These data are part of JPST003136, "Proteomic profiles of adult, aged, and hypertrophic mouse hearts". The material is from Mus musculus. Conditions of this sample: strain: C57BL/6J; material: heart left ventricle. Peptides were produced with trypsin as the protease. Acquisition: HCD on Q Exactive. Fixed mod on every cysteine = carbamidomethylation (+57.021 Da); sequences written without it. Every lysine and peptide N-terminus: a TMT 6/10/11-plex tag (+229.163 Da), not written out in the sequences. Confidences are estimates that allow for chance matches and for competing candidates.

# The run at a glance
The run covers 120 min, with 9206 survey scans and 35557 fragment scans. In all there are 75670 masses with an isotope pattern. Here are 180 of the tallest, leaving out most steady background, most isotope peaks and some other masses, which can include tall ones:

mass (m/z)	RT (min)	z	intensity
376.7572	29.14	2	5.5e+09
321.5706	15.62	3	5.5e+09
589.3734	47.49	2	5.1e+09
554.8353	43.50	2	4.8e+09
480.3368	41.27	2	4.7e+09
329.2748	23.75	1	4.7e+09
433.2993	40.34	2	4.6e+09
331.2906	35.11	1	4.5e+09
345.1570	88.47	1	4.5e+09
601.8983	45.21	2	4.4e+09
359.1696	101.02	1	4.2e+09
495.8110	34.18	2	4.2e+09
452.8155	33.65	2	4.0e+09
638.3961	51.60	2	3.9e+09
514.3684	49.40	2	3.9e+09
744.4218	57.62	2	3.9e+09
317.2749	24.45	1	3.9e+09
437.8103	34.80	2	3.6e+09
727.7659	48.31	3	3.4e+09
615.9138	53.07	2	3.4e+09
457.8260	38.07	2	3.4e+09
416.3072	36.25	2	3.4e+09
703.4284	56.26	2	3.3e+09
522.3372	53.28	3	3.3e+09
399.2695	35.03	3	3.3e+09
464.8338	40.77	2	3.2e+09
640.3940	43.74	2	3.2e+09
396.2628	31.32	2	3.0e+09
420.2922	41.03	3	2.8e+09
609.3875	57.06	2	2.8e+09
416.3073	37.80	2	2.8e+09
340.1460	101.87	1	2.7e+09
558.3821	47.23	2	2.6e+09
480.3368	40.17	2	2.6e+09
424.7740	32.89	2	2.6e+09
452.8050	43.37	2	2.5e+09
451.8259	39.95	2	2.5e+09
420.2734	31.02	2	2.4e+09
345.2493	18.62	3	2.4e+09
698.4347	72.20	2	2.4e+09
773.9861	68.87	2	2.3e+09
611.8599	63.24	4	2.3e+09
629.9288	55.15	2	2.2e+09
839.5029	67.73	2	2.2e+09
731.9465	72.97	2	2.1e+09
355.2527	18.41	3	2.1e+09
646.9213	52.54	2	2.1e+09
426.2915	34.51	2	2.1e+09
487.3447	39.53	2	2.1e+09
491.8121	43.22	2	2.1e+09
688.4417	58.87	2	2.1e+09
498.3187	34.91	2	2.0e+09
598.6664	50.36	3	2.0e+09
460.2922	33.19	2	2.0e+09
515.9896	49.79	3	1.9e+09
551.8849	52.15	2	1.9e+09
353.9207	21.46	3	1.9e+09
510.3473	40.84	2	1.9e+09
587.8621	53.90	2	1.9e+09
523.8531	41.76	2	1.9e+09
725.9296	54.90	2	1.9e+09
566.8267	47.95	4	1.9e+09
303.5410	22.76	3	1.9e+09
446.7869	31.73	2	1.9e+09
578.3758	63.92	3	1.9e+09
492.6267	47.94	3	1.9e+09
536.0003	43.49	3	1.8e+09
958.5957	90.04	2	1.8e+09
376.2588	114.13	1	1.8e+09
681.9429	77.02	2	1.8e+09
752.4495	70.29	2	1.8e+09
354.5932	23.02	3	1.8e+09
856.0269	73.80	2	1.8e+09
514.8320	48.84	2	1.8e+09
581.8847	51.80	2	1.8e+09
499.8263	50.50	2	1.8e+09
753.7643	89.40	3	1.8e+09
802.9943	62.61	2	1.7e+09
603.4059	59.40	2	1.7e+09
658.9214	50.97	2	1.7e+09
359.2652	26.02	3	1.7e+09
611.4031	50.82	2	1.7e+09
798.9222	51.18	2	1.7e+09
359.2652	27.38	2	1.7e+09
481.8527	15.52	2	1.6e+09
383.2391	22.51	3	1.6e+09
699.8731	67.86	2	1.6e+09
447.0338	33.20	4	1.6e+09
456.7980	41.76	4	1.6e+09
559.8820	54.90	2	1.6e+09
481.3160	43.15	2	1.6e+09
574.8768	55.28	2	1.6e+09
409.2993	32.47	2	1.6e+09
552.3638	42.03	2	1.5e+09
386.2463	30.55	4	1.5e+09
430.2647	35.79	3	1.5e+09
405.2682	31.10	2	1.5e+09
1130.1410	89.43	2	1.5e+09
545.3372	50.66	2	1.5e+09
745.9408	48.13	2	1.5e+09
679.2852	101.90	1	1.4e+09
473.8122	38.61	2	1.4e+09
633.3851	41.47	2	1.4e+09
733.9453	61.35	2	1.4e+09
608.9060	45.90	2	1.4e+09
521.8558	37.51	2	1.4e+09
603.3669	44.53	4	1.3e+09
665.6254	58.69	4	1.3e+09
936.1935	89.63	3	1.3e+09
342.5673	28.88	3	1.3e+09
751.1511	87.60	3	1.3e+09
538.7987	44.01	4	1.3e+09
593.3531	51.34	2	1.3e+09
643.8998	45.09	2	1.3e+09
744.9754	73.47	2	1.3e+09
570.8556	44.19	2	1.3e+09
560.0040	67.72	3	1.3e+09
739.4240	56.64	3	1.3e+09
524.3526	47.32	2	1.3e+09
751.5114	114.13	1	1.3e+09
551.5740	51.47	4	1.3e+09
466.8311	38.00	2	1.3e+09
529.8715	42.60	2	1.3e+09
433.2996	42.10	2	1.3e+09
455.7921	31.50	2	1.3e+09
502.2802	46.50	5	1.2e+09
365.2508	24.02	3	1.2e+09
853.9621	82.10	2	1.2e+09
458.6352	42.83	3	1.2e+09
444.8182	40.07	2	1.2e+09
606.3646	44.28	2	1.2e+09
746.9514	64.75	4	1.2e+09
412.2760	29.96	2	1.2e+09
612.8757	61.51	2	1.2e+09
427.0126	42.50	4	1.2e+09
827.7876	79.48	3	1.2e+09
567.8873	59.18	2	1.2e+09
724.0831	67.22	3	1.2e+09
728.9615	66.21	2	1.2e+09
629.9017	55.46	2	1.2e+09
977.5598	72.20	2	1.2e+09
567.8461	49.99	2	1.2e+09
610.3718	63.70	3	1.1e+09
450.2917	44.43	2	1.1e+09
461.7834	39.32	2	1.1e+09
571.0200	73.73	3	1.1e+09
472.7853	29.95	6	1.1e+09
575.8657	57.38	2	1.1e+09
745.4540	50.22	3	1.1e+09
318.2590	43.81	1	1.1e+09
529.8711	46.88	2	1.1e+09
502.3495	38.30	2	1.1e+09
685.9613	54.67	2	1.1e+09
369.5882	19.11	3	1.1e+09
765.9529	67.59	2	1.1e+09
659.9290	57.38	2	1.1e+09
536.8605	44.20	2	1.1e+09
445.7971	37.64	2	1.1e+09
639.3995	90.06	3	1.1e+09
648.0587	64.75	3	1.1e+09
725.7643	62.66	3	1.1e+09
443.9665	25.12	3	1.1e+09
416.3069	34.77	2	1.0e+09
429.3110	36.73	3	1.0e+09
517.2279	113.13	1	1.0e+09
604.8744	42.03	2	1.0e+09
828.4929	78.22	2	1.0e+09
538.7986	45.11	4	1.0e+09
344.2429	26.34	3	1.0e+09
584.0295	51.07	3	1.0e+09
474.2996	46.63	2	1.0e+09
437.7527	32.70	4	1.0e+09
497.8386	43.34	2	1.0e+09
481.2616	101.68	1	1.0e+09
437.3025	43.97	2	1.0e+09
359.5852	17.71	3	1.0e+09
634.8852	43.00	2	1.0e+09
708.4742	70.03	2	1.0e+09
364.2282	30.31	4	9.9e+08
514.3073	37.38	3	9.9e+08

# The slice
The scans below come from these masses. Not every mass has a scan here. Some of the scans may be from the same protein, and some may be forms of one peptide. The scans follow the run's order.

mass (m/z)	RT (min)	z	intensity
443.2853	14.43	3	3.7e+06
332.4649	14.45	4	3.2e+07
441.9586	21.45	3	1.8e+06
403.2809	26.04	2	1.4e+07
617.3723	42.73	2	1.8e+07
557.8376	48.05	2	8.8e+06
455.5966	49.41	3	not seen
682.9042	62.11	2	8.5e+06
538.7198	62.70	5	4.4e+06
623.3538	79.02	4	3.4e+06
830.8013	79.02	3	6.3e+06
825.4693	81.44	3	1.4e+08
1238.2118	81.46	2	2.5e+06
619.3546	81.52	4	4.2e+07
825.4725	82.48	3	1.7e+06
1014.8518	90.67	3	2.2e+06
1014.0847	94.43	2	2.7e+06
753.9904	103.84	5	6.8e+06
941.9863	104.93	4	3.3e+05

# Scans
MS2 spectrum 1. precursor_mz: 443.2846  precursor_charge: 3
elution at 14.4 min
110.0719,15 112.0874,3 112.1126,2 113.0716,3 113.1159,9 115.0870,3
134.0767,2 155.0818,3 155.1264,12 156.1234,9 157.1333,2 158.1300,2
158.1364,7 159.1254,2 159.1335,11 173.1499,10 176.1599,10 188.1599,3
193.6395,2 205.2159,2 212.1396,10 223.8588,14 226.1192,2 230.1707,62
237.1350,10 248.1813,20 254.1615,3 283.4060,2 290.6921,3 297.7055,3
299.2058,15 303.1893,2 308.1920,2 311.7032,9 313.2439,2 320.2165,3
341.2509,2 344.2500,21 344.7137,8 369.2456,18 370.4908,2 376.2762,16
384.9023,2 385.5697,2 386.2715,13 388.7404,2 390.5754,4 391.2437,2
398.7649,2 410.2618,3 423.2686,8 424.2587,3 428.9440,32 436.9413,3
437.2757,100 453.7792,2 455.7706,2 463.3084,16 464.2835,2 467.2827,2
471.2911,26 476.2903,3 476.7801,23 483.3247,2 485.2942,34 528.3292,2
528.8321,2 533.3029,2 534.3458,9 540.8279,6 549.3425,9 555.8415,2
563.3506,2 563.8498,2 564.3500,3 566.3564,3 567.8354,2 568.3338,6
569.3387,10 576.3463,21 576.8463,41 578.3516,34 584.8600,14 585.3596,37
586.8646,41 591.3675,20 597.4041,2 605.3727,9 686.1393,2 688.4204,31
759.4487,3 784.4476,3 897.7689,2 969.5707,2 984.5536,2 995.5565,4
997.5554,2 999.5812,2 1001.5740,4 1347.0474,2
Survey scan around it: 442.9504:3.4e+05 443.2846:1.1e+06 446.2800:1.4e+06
Candidates, best first:
1. RPRPGASK at M+1 | near certain
From: Junctophilin-2 (Jph2, Q9ET78)
Peaks accounted for:
- y1, 376.2762
- y2, 463.3084
- y3, 534.3458
- y4, 591.3675
- y5, 688.4204
- y5^2, 344.7137
- y7^2, 471.2911
- b1, 386.2715
- b1^2, 193.6395
- b2, 483.3247
- b3^2, 320.2165
- b7^2, 476.2903
- b3-NH3^2, 311.7032
- b5-NH3^2, 388.7404
- b6-NH3^2, 424.2587
- b7-H2O^2, 467.2827
- precursor-NH3^3, 437.2757
- int(PGA), 226.1192
- imm. R-NH3, 112.0874
- cleaved tag, 230.1707

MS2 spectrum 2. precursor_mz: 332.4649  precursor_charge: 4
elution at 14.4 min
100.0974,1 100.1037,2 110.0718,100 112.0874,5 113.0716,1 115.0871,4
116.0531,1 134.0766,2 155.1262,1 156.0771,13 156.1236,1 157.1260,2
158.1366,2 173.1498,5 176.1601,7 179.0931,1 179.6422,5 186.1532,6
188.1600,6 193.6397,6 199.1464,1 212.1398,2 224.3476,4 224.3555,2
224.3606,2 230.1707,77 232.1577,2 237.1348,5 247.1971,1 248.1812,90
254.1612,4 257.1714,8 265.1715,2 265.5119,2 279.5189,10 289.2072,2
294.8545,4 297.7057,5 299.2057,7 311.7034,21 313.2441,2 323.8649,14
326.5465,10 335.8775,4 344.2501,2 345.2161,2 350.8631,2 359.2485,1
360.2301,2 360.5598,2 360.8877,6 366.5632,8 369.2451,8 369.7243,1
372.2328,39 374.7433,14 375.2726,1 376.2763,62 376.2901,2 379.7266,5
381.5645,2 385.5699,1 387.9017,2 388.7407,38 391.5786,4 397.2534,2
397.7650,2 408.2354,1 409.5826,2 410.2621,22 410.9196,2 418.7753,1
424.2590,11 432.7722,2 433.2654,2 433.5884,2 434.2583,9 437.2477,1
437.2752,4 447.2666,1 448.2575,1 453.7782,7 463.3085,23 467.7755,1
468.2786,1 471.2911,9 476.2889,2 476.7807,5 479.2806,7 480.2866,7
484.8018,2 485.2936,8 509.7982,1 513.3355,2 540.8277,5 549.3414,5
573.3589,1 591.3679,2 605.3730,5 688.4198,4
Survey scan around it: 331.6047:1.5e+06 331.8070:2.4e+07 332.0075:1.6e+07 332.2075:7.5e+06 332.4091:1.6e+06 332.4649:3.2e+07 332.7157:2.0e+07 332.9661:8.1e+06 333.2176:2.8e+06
Candidates, best first:
1. RPRPGASK | likely
From: Junctophilin-2 (Jph2, Q9ET78), if the peptide is right
Peaks accounted for:
- y1, 376.2763
- y2, 463.3085
- y2^2, 232.1577
- y4, 591.3679
- y5, 688.4198
- y7^2, 471.2911
- b1^2, 193.6397
- b5^2, 397.2534
- b5^3, 265.1715
- b6^2, 432.7722
- b7^2, 476.2889
- y1-NH3, 359.2485
- y4-H2O, 573.3589
- b3-NH3^2, 311.7034
- b4-NH3^2, 360.2301
- b5-NH3^2, 388.7407
- b6-NH3^2, 424.2590
- b7-NH3^2, 467.7755
- int(PRPG), 408.2354
- imm. R-NH3, 112.0874
- cleaved tag, 230.1707
- b7-NH3^2 isotope, 468.2786

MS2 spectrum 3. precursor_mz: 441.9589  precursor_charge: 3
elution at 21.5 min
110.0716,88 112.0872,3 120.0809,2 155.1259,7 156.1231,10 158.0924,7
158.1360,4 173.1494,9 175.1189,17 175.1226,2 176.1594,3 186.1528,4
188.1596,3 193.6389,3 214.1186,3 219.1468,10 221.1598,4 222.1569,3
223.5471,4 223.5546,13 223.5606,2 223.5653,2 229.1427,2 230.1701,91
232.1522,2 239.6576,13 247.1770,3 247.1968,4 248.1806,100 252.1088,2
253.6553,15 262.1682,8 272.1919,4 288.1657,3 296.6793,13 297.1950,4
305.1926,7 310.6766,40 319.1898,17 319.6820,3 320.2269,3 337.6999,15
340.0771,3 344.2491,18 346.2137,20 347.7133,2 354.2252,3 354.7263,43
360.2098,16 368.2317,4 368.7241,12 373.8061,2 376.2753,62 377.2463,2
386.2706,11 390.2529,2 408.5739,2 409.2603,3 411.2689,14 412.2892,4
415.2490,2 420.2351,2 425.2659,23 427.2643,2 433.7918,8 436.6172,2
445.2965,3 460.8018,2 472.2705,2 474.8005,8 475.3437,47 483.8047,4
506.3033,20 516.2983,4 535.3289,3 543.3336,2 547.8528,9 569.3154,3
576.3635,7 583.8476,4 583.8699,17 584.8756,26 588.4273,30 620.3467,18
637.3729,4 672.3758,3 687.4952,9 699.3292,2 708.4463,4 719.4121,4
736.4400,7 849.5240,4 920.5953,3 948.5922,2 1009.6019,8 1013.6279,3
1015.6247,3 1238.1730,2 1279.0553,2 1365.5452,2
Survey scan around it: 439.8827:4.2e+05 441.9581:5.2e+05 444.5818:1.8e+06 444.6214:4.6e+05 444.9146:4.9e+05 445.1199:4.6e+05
Candidates, best first:
1. RHNVLVK | near certain
From: Junctophilin-2 (Jph2, Q9ET78)
Peaks accounted for:
- y1, 376.2753
- y2, 475.3437
- y3, 588.4273
- y4, 687.4952
- y4^2, 344.2491
- b1, 386.2706
- b1^2, 193.6389
- b2^2, 262.1682
- b3, 637.3729
- b3^2, 319.1898
- b4, 736.4400
- b4^2, 368.7241
- b5, 849.5240
- b5^2, 425.2659
- b6, 948.5922
- b6^2, 474.8005
- b2-NH3, 506.3033
- b2-NH3^2, 253.6553
- b3-NH3, 620.3467
- b3-NH3^2, 310.6766
- b4-NH3, 719.4121
- b4-NH3^2, 360.2098
- a4, 708.4463
- a6, 920.5953
- int(NV), 214.1186
- int(HN), 252.1088
- imm. H, 110.0716
- imm. R-NH3, 112.0872
- cleaved tag, 230.1701

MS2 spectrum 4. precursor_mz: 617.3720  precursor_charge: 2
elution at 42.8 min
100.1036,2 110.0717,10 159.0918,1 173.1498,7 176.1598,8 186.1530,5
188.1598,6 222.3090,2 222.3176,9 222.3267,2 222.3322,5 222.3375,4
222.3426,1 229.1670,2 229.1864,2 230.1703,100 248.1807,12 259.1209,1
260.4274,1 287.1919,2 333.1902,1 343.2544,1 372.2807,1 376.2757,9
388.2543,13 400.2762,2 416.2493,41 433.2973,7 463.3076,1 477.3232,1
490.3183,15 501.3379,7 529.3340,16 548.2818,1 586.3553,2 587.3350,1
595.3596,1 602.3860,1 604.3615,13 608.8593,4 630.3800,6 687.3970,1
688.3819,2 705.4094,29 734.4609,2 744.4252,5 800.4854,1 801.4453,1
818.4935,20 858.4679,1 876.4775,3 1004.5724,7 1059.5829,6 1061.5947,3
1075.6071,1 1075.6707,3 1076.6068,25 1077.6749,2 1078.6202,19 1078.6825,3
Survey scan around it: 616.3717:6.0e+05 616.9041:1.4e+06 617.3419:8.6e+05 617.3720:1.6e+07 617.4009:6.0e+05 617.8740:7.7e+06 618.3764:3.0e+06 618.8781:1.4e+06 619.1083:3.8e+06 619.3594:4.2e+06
Candidates, best first:
1. WITNGGK | near certain
From: Medium-chain specific acyl-CoA dehydrogenase, mitochondrial (Acadm, P45952)
Peaks accounted for:
- y1, 376.2757
- y2, 433.2973
- y3, 490.3183
- y4, 604.3615
- y5, 705.4094
- y6, 818.4935
- b1, 416.2493
- b2, 529.3340
- b3, 630.3800
- b4, 744.4252
- b5, 801.4453
- b6, 858.4679
- y4-H2O, 586.3553
- y4-NH3, 587.3350
- y5-H2O, 687.3970
- y5-NH3, 688.3819
- y6-H2O, 800.4854
- a1, 388.2543
- a2, 501.3379
- a3, 602.3860
- precursor-NH3^2, 608.8593
- imm. W, 159.0918
- cleaved tag, 230.1703

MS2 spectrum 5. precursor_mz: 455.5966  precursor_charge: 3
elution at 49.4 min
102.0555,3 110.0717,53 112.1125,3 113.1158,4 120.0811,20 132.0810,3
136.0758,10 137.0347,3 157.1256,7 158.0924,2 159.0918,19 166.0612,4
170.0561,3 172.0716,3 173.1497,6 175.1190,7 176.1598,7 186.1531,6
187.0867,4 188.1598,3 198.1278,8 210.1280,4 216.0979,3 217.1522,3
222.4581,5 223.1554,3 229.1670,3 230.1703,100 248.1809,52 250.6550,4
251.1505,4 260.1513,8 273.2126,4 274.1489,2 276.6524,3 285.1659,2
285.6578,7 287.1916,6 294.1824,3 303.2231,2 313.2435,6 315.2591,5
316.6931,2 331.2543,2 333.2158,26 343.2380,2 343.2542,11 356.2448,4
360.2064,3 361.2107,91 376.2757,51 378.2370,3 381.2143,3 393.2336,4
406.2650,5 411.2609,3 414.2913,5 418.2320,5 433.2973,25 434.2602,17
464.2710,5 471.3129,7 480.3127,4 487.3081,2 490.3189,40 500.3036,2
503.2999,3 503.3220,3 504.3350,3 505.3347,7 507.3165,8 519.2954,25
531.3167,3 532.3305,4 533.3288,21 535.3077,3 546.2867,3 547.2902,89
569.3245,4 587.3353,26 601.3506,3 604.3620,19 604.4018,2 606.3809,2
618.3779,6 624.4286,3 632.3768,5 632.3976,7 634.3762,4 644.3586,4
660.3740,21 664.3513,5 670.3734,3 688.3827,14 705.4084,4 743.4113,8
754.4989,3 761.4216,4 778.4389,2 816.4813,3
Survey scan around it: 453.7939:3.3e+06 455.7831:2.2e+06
Against scan 4, this peptide measures about 131.04 Da heavier. Shared peaks include scan 4's y1, y2, y3, y4 and y5. Shifted by that mass: scan 4's b1 to 547.2902 (b2 here), b2 to 660.3740 (b3 here), b3 to 761.4216 (b4 here).
Candidates, best first:
1. MWITNGGK | near certain
From: Medium-chain specific acyl-CoA dehydrogenase, mitochondrial (Acadm, P45952)
Peaks accounted for:
- y1, 376.2757
- y2, 433.2973
- y2^2, 217.1522
- y3, 490.3189
- y4, 604.3620
- y5, 705.4084
- b1, 361.2107
- b2, 547.2902
- b3, 660.3740
- b4, 761.4216
- y4-NH3, 587.3353
- y5-NH3, 688.3827
- b4-H2O, 743.4113
- a1, 333.2158
- a2, 519.2954
- a3, 632.3768
- int(NG), 172.0716
- int(TN), 216.0979
- imm. W, 159.0918
- cleaved tag, 230.1703

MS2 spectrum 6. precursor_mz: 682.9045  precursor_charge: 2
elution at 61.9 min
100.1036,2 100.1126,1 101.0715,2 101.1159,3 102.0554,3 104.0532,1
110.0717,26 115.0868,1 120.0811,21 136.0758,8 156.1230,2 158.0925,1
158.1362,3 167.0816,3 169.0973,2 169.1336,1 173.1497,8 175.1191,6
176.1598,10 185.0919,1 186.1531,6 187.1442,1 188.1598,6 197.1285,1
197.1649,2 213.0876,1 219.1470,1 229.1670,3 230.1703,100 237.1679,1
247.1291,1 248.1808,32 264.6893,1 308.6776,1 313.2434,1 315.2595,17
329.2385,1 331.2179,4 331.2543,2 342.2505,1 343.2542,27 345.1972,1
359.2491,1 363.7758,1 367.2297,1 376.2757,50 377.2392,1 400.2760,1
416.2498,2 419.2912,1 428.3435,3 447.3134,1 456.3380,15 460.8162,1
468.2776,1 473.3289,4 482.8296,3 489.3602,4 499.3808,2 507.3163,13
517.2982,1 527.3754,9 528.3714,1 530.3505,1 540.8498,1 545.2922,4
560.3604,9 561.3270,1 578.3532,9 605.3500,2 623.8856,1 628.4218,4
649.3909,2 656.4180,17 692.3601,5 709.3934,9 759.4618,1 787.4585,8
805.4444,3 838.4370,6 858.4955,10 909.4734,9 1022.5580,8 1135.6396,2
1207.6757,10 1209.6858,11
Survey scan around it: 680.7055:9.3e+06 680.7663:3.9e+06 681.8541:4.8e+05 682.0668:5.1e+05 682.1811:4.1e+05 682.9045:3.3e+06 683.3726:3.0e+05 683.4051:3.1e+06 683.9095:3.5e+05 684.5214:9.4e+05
Candidates, best first:
1. LLAEMAMK | near certain
From: Medium-chain specific acyl-CoA dehydrogenase, mitochondrial (Acadm, P45952)
Peaks accounted for:
- y1, 376.2757
- y2, 507.3163
- y3, 578.3532
- y4, 709.3934
- y5, 838.4370
- y6, 909.4734
- y7, 1022.5580
- b1, 343.2542
- b2, 456.3380
- b3, 527.3754
- b4, 656.4180
- b5, 787.4585
- b6, 858.4955
- y1-NH3, 359.2491
- y3-NH3, 561.3270
- a1, 315.2595
- a2, 428.3435
- a3, 499.3808
- a4, 628.4218
- a5, 759.4618
- imm. E, 102.0554
- imm. M, 104.0532
- cleaved tag, 230.1703

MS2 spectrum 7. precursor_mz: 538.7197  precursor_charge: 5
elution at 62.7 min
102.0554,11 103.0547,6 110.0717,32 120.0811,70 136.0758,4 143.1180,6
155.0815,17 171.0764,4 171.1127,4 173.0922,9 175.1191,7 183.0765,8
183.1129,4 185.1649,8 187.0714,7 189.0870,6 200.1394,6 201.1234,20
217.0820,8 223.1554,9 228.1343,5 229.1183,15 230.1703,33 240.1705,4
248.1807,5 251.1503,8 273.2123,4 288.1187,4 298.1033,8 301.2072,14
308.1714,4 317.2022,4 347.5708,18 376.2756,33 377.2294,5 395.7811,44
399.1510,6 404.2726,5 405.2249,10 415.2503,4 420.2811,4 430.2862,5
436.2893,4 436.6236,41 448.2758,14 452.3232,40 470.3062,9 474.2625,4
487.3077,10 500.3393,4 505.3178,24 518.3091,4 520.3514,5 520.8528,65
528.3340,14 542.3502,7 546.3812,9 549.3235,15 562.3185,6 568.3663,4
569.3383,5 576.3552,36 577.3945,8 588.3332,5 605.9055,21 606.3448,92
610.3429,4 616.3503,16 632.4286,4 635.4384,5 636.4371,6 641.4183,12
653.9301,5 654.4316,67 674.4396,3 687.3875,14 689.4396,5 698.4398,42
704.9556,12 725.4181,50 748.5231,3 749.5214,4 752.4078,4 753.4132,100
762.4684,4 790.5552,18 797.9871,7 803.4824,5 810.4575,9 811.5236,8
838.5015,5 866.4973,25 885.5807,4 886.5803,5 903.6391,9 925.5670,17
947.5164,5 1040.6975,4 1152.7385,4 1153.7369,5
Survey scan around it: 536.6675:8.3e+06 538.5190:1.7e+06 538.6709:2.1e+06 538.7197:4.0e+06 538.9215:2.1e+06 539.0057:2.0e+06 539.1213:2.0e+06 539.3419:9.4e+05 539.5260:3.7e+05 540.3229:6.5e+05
Candidates, best first:
1. AFTGFIVEADTPGIHIGKK at M+1 | near certain
From: Medium-chain specific acyl-CoA dehydrogenase, mitochondrial (Acadm, P45952)
Peaks accounted for:
- y1, 376.2756
- y3, 790.5552
- y3^2, 395.7811
- y4, 903.6391
- y4^2, 452.3232
- y5, 1040.6975
- y5^2, 520.8528
- y5^3, 347.5708
- y6^2, 577.3945
- y7^2, 605.9055
- y7^3, 404.2726
- y8^2, 654.4316
- y8^3, 436.6236
- y9^2, 704.9556
- y9^3, 470.3062
- y10^2, 762.4684
- y11^2, 797.9871
- b1, 301.2072
- b2, 448.2758
- b3, 549.3235
- b4, 606.3448
- b5, 753.4132
- b6, 866.4973
- b4-H2O, 588.3332
- a1, 273.2123
- a2, 420.2811
- a5, 725.4181
- a6, 838.5015
- int(GI-CO), 143.1180
- int(PG), 155.0815
- int(GI), 171.1127
- int(AD), 187.0714
- int(DT-CO), 189.0870
- int(VE-CO), 201.1234
- int(DT), 217.0820
- int(IH-CO), 223.1554
- int(VE), 229.1183
- int(IH), 251.1503
- int(ADT), 288.1187
- int(GIH), 308.1714
- int(PGIH), 405.2249
- int(PGIHI), 518.3091
- imm. E, 102.0554
- imm. H, 110.0717
- imm. F, 120.0811
- cleaved tag, 230.1703

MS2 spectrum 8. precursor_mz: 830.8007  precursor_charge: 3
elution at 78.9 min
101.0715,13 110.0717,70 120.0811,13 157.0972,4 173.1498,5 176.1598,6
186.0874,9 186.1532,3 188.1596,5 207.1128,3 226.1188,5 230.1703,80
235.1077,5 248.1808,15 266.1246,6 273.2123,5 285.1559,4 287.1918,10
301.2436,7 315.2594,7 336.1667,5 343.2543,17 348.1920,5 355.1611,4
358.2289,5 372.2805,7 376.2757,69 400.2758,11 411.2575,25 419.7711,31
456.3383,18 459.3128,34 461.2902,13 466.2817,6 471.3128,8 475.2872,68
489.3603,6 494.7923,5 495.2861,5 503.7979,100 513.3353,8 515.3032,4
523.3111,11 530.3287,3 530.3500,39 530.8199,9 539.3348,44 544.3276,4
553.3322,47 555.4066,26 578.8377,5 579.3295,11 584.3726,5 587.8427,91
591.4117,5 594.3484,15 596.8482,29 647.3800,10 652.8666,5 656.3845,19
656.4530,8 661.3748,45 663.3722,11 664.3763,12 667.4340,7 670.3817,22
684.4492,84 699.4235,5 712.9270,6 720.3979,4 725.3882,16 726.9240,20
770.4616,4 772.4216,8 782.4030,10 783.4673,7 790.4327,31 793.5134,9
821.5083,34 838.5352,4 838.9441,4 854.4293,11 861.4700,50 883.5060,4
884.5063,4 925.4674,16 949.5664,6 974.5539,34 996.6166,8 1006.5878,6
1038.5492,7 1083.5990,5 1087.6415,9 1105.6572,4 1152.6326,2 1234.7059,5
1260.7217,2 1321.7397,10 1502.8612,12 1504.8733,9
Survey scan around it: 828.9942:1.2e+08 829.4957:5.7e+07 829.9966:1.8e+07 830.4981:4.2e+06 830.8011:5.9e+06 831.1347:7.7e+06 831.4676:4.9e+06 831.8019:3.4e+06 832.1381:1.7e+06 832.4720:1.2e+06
Relative to scan 6, the neutral mass is about 1125.59 Da heavier. Recurring here: that scan's b1, b2 and y1.
Candidates, best first:
1. LLVEHQGVSFLLAEMAM[Oxidation]K | near certain
From: Medium-chain specific acyl-CoA dehydrogenase, mitochondrial (Acadm, P45952)
Peaks accounted for:
- y1, 376.2757
- y2, 523.3111
- y3, 594.3484
- y4, 725.3882
- y5, 854.4293
- y6, 925.4674
- y7, 1038.5492
- b1, 343.2543
- b2, 456.3383
- b3, 555.4066
- b4, 684.4492
- b5, 821.5083
- b5^2, 411.2575
- b6, 949.5664
- b6^2, 475.2872
- b7, 1006.5878
- b7^2, 503.7979
- b8, 1105.6572
- b8^2, 553.3322
- b9^2, 596.8482
- b10^2, 670.3817
- b11^2, 726.9240
- b12^2, 783.4673
- b14^2, 883.5060
- y2-CH4SO, 459.3128
- y3-CH4SO, 530.3500
- y5-CH4SO, 790.4327
- y6-CH4SO, 861.4700
- y7-CH4SO, 974.5539
- y9-CH4SO, 1234.7059
- b6-H2O^2, 466.2817
- b7-H2O^2, 494.7923
- b7-NH3^2, 495.2861
- b8-H2O, 1087.6415
- b8-H2O^2, 544.3276
- b9-H2O^2, 587.8427
- b10-H2O, 1321.7397
- b10-H2O^2, 661.3748
- a1, 315.2594
- a4, 656.4530
- a5, 793.5134
- int(GV), 157.0972
- int(QG), 186.0874
- int(SF-CO), 207.1128
- int(SF), 235.1077
- int(HQ), 266.1246
- int(QGV), 285.1559
- int(SFL), 348.1920
- imm. Q, 101.0715
- imm. H, 110.0717
- imm. F, 120.0811
- cleaved tag, 230.1703

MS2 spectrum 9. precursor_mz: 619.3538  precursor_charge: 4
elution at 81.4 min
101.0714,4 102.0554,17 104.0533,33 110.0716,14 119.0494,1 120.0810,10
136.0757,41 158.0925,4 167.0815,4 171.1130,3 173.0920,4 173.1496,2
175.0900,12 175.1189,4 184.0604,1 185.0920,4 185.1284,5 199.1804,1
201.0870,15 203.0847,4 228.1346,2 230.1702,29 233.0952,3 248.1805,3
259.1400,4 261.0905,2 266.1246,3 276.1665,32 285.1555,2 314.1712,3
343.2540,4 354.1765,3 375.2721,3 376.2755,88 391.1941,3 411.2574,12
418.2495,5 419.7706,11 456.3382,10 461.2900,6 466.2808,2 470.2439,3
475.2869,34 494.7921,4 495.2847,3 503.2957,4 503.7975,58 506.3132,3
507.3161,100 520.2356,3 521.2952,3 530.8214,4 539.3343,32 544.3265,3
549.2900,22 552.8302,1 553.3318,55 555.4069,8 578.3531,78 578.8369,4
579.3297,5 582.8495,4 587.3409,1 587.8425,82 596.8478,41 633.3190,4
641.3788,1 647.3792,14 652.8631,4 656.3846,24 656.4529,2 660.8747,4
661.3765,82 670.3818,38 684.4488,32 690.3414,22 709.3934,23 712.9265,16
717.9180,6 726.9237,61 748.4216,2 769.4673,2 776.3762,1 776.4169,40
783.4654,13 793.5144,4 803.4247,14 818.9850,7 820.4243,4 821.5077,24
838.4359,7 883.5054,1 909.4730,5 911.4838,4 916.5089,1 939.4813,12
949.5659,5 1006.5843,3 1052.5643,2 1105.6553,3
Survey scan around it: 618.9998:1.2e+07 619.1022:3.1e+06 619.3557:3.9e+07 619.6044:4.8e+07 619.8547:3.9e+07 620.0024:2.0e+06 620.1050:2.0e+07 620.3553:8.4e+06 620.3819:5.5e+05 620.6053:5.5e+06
Compared with scan 8, this peptide measures about 15.99 Da lighter. Recurring here: scan 8's b8, b8^2, b9^2, b10^2, b11^2, b12^2, b14^2 and y1. Shifted by that mass: scan 8's y2 to 507.3161, y3 to 578.3531, y4 to 709.3934, y5 to 838.4359, y6 to 909.4730.
Candidates, best first:
1. LLVEHQGVSFLLAEMAMK | near certain
From: Medium-chain specific acyl-CoA dehydrogenase, mitochondrial (Acadm, P45952)
Peaks accounted for:
- y1, 376.2755
- y2, 507.3161
- y3, 578.3531
- y4, 709.3934
- y5, 838.4359
- y6, 909.4730
- b1, 343.2540
- b2, 456.3382
- b3, 555.4069
- b4, 684.4488
- b5, 821.5077
- b5^2, 411.2574
- b6, 949.5659
- b6^2, 475.2869
- b7, 1006.5843
- b7^2, 503.7975
- b8, 1105.6553
- b8^2, 553.3318
- b9^2, 596.8478
- b10^2, 670.3818
- b11^2, 726.9237
- b12^2, 783.4654
- b13^2, 818.9850
- b14^2, 883.5054
- y5-H2O, 820.4243
- b6-H2O^2, 466.2808
- b7-H2O^2, 494.7921
- b7-NH3^2, 495.2847
- b8-H2O^2, 544.3265
- b9-H2O^2, 587.8425
- b10-H2O^2, 661.3765
- b11-H2O^2, 717.9180
- a4, 656.4529
- a5, 793.5144
- int(AE-CO), 173.0920
- int(MA-CO), 175.0900
- int(LA), 185.1284
- int(AE), 201.0870
- int(MA), 203.0847
- int(EM-CO), 233.0952
- int(EM), 261.0905
- int(HQ), 266.1246
- int(QGV), 285.1555
- int(LAE), 314.1712
- imm. Q, 101.0714
- imm. E, 102.0554
- imm. M, 104.0533
- imm. H, 110.0716
- imm. F, 120.0810
- cleaved tag, 230.1702
Probably co-isolated: STMINYLLGLEDTR, 3+, precursor 619.00. Ions: y1 175.1189, y2 276.1665, y3 391.1941, b2 418.2495, y4 520.2356, b3 549.2900, y5 633.3190, y6 690.3414, b5 776.4169, y7 803.4247, y8 916.5089, b6 939.4813, b7 1052.5643

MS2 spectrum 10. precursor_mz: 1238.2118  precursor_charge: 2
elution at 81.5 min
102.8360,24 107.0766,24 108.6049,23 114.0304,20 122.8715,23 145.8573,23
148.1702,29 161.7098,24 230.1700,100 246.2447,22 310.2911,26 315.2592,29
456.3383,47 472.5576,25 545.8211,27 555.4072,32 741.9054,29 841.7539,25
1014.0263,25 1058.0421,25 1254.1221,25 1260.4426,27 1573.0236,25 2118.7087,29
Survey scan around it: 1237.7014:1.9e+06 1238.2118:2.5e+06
Candidates, best first:
1. LLVEHQGVSFLLAEMAMK at M+1 | toss-up
From: Medium-chain specific acyl-CoA dehydrogenase, mitochondrial (Acadm, P45952), if the peptide is right
Peaks accounted for:
- b2, 456.3383
- b3, 555.4072
- y17-NH3^2, 1058.0421
- a1, 315.2592
- cleaved tag, 230.1700

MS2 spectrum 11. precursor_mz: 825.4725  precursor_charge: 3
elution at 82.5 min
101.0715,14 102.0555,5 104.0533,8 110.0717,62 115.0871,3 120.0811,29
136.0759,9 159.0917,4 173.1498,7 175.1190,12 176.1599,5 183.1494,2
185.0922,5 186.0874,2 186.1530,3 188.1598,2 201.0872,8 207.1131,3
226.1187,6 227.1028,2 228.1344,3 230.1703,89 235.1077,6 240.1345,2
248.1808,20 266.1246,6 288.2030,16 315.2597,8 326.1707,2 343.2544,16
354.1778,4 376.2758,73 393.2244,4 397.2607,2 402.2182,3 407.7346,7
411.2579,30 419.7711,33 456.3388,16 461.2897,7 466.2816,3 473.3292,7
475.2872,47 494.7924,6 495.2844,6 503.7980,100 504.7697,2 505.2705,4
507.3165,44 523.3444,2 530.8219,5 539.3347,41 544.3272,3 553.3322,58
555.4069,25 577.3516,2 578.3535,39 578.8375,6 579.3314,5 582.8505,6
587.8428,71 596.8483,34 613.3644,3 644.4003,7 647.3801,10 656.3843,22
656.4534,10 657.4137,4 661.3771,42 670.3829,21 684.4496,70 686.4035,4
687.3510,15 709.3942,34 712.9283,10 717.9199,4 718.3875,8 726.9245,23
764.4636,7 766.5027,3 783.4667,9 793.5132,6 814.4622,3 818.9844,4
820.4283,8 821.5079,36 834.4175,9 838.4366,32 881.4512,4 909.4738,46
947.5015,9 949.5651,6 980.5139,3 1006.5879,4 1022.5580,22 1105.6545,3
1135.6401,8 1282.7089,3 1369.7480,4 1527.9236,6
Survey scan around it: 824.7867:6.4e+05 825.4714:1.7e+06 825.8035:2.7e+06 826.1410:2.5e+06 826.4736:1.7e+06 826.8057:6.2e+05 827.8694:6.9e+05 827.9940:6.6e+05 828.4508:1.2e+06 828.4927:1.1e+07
Same neutral mass as scan 9, at another charge. Recurring here: that scan's b12^2, b13^2, y1, y2, y3, y4, y5 and y6.
Candidates, best first:
1. LLVEHQGVSFLLAEMAMK | near certain
From: Medium-chain specific acyl-CoA dehydrogenase, mitochondrial (Acadm, P45952)
Peaks accounted for:
- y1, 376.2758
- y2, 507.3165
- y3, 578.3535
- y4, 709.3942
- y5, 838.4366
- y6, 909.4738
- y7, 1022.5580
- y8, 1135.6401
- y9, 1282.7089
- y10, 1369.7480
- b1, 343.2544
- b2, 456.3388
- b3, 555.4069
- b4, 684.4496
- b5, 821.5079
- b5^2, 411.2579
- b6, 949.5651
- b6^2, 475.2872
- b7, 1006.5879
- b7^2, 503.7980
- b8, 1105.6545
- b8^2, 553.3322
- b9^2, 596.8483
- b10^2, 670.3829
- b11^2, 726.9245
- b12^2, 783.4667
- b13^2, 818.9844
- y5-H2O, 820.4283
- b6-H2O^2, 466.2816
- b7-H2O^2, 494.7924
- b7-NH3^2, 495.2844
- b8-H2O^2, 544.3272
- b9-H2O^2, 587.8428
- b10-H2O^2, 661.3771
- b11-H2O^2, 717.9199
- a1, 315.2597
- a4, 656.4534
- a5, 793.5132
- int(QG), 186.0874
- int(AE), 201.0872
- int(SF-CO), 207.1131
- int(SF), 235.1077
- int(HQ), 266.1246
- imm. Q, 101.0715
- imm. E, 102.0555
- imm. M, 104.0533
- imm. H, 110.0717
- imm. F, 120.0811
- cleaved tag, 230.1703

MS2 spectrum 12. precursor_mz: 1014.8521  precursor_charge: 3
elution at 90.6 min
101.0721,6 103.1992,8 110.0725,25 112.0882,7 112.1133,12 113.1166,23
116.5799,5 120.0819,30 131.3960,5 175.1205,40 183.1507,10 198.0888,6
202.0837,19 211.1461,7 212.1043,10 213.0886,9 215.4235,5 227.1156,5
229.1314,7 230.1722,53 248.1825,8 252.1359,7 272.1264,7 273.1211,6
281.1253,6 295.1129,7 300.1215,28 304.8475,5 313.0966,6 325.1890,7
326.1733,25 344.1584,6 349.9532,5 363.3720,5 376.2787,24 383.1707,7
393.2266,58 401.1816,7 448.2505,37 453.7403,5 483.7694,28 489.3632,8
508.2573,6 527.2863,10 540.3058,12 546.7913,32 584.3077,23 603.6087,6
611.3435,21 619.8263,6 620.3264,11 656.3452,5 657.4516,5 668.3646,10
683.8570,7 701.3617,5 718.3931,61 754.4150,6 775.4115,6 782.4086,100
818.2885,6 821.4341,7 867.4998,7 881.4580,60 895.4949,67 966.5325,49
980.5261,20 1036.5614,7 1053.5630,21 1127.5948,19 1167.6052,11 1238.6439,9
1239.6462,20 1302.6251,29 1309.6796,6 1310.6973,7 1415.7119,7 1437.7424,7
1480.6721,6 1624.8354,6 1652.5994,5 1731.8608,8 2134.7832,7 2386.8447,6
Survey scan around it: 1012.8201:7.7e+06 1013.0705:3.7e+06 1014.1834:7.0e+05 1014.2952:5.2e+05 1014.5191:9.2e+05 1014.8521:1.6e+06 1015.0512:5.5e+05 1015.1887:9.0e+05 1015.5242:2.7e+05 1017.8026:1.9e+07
Candidates, best first:
1. ADDAGAAGGPGGPGGPGLGGRGGFRGGFGSGLR at M+1 | toss-up
2. LEGSEVQLVEYEASAAGLIRSFCER | long shot
The evidence is split between these peptides.
From: Small ribosomal subunit protein uS5 (Rps2, P25444), if the peptide is right
Peaks accounted for, assuming the first:
- y1, 175.1205
- y9^2, 453.7403
- y10, 1053.5630
- y10^2, 527.2863
- y12, 1167.6052
- y12^2, 584.3077
- y15, 1437.7424
- y19^2, 881.4580
- y11-H2O^2, 546.7913
- imm. R-NH3, 112.0882
- imm. F, 120.0819
- cleaved tag, 230.1722

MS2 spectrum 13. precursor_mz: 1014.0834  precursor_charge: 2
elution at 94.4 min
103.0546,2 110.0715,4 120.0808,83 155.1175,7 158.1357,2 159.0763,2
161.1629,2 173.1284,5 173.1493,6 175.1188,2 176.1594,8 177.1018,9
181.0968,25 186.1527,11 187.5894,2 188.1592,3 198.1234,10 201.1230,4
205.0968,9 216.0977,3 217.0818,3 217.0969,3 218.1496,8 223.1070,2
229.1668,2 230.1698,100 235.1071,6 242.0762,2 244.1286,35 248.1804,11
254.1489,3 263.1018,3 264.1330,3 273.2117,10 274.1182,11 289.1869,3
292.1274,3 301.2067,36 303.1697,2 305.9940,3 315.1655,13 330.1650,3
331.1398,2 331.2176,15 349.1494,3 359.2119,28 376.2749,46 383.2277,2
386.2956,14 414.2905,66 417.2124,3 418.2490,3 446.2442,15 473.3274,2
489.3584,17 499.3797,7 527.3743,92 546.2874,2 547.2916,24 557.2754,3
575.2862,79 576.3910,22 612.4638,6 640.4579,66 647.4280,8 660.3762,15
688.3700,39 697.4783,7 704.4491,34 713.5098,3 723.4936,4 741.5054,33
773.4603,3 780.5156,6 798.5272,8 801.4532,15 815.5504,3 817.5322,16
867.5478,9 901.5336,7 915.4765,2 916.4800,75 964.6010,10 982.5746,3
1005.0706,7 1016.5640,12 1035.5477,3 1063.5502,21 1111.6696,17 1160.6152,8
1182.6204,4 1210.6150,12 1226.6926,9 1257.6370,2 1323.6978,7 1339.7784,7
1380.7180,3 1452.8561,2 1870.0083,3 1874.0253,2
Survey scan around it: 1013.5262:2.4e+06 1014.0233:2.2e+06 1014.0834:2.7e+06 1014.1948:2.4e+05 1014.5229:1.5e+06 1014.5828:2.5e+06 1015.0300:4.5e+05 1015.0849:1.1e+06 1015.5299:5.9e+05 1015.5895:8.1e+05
Candidates, best first:
1. ESEIIDFFLGASLK | very likely
From: Small ribosomal subunit protein uS5 (Rps2, P25444)
Peaks accounted for:
- y1, 376.2749
- y2, 489.3584
- y3, 576.3910
- y4, 647.4280
- y5, 704.4491
- y6, 817.5322
- y7, 964.6010
- y8, 1111.6696
- y9, 1226.6926
- y10, 1339.7784
- y11, 1452.8561
- b1, 359.2119
- b2, 446.2442
- b3, 575.2862
- b4, 688.3700
- b5, 801.4532
- b6, 916.4800
- b7, 1063.5502
- b8, 1210.6150
- b9, 1323.6978
- b10, 1380.7180
- b3-H2O, 557.2754
- a1, 331.2176
- a2, 418.2490
- a3, 547.2916
- a4, 660.3762
- a5, 773.4603
- a7, 1035.5477
- a8, 1182.6204
- precursor-H2O^2, 1005.0706
- int(AS), 159.0763
- int(SL-CO), 173.1284
- int(SL), 201.1230
- int(GAS), 216.0977
- int(SE), 217.0818
- int(DF-CO), 235.1071
- int(DF), 263.1018
- int(SEI), 330.1650
- imm. F, 120.0808
- cleaved tag, 230.1698

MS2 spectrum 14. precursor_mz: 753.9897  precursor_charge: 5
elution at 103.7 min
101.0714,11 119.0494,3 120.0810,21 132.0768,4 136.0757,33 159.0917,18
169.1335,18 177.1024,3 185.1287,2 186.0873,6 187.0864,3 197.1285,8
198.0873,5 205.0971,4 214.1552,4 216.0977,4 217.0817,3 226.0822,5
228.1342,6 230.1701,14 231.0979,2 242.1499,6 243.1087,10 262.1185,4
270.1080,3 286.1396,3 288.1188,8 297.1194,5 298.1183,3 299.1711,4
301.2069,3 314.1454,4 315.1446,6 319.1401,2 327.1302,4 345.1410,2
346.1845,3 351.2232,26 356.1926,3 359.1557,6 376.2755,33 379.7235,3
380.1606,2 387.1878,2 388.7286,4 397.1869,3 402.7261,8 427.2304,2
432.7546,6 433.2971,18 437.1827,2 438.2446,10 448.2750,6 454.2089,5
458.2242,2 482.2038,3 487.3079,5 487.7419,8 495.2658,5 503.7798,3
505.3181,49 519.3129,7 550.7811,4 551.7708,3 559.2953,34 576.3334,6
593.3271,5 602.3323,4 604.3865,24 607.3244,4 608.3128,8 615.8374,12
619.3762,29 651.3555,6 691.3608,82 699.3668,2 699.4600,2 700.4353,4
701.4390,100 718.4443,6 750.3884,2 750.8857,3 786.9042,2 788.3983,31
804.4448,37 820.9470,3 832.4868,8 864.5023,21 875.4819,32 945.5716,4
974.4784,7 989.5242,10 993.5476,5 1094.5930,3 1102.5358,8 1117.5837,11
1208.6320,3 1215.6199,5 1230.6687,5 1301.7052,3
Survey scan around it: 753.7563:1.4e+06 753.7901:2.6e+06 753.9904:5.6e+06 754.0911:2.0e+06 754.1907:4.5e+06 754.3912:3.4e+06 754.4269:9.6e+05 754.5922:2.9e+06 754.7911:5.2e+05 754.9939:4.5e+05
Candidates, best first:
1. AFAGDIANQLATDAVQIFGGYGFNTEYPVEK at M+1 | very likely
2. AFAGDIANQLATDAVQ[Deamidated]IFGGYGFNTEYPVEK | long shot
The 1 Da shift has two readings: isotope or deamidation.
From: Medium-chain specific acyl-CoA dehydrogenase, mitochondrial (Acadm, P45952)
Peaks accounted for, assuming the first:
- y1, 376.2755
- y2, 505.3181
- y3, 604.3865
- y4, 701.4390
- y4^2, 351.2232
- y5, 864.5023
- y5^2, 432.7546
- y6, 993.5476
- y7, 1094.5930
- y8, 1208.6320
- y11^2, 788.3983
- b1, 301.2069
- b2, 448.2750
- b3, 519.3129
- b4, 576.3334
- b5, 691.3608
- b6, 804.4448
- b7, 875.4819
- b8, 989.5242
- b9, 1117.5837
- b10, 1230.6687
- b11, 1301.7052
- y2-H2O, 487.3079
- precursor-NH3^5, 750.3884
- int(PV-CO), 169.1335
- int(FG-CO), 177.1024
- int(IA), 185.1287
- int(AN), 186.0873
- int(PV), 197.1285
- int(NT-H2O), 198.0873
- int(FG), 205.0971
- int(QL-CO), 214.1552
- int(NT), 216.0977
- int(TD), 217.0817
- int(VQ), 228.1342
- int(TE), 231.0979
- int(QL), 242.1499
- int(NQ), 243.1087
- int(FN), 262.1185
- int(ATD-H2O), 270.1080
- int(GDI), 286.1396
- int(ATD), 288.1188
- int(IAN), 299.1711
- int(ANQ), 314.1454
- int(GFN), 319.1401
- int(NTE-H2O), 327.1302
- int(NTE), 345.1410
- int(NQL), 356.1926
- int(ATDA), 359.1557
- int(TDAV), 387.1878
- int(IANQ), 427.2304
- int(YGFN), 482.2038
- imm. Q, 101.0714
- imm. F, 120.0810
- imm. Y, 136.0757
- cleaved tag, 230.1701

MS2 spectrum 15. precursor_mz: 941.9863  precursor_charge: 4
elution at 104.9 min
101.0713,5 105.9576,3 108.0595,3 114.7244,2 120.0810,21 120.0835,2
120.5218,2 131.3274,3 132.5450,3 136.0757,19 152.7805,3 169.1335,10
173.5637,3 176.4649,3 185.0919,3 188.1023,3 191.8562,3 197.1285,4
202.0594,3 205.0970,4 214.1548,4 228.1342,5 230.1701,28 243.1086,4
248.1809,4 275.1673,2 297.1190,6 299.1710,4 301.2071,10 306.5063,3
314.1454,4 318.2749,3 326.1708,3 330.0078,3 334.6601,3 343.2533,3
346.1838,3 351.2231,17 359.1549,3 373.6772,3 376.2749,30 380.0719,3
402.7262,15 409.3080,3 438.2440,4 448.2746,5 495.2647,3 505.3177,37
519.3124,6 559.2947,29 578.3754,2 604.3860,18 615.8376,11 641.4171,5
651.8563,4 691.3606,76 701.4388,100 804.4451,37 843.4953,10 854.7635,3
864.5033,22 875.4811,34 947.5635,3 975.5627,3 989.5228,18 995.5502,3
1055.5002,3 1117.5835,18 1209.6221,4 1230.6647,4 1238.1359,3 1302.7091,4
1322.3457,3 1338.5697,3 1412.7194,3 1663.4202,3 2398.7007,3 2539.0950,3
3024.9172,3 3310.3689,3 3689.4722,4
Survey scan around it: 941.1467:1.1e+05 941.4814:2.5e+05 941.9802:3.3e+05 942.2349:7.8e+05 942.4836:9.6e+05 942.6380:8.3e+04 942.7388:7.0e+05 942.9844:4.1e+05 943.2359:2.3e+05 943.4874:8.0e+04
Candidates, best first:
1. AFAGDIANQLATDAVQIFGGYGFNTEYPVEK | near certain
From: Medium-chain specific acyl-CoA dehydrogenase, mitochondrial (Acadm, P45952)
Peaks accounted for:
- y1, 376.2749
- y2, 505.3177
- y3, 604.3860
- y4, 701.4388
- y4^2, 351.2231
- y5, 864.5033
- y10, 1412.7194
- b1, 301.2071
- b2, 448.2746
- b3, 519.3124
- b5, 691.3606
- b6, 804.4451
- b7, 875.4811
- b8, 989.5228
- b9, 1117.5835
- b10, 1230.6647
- int(PV-CO), 169.1335
- int(PV), 197.1285
- int(FG), 205.0970
- int(VQ), 228.1342
- int(NQ), 243.1086
- int(IAN), 299.1710
- int(ANQ), 314.1454
- int(PVE), 326.1708
- int(ATDA), 359.1549
- imm. Q, 101.0713
- imm. F, 120.0810
- imm. Y, 136.0757
- cleaved tag, 230.1701

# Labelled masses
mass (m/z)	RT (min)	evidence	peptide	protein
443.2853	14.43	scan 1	RPRPGASK at M+1	Jph2
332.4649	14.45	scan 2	RPRPGASK (uncertain)	Jph2, if the peptide is right
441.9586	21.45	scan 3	RHNVLVK	Jph2
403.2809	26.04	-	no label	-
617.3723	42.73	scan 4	WITNGGK	Acadm
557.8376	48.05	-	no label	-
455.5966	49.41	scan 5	MWITNGGK	Acadm
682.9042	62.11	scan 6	LLAEMAMK	Acadm
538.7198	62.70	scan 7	AFTGFIVEADTPGIHIGKK at M+1	Acadm
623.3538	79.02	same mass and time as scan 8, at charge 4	LLVEHQGVSFLLAEMAM[Oxidation]K	Acadm
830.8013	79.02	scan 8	LLVEHQGVSFLLAEMAM[Oxidation]K	Acadm
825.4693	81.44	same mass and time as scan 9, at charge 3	LLVEHQGVSFLLAEMAMK	Acadm
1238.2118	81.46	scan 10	LLVEHQGVSFLLAEMAMK at M+1 (only a guess)	Acadm, if the peptide is right
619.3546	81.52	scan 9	LLVEHQGVSFLLAEMAMK	Acadm
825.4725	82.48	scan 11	LLVEHQGVSFLLAEMAMK	Acadm
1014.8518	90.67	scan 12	ADDAGAAGGPGGPGGPGLGGRGGFRGGFGSGLR at M+1 (only a guess)	Rps2, if the peptide is right
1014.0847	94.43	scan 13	ESEIIDFFLGASLK	Rps2
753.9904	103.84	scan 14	AFAGDIANQLATDAVQIFGGYGFNTEYPVEK at M+1	Acadm
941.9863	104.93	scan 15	AFAGDIANQLATDAVQIFGGYGFNTEYPVEK	Acadm

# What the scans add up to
- Scans 1 and 3: 2 peptides of Junctophilin-2 (Jph2, Q9ET78). These scans cover residues 336-342 and 489-496 of its 696 residues. Scan 2 may belong here too.
- Scans 4, 5, 6, 7, 8, 9, 11, 14 and 15: 6 peptides of Medium-chain specific acyl-CoA dehydrogenase, mitochondrial (Acadm, P45952). These scans cover residues 190-197, 218-236, 312-329 and 359-389 of its 421 residues. Scan 10 may belong here too.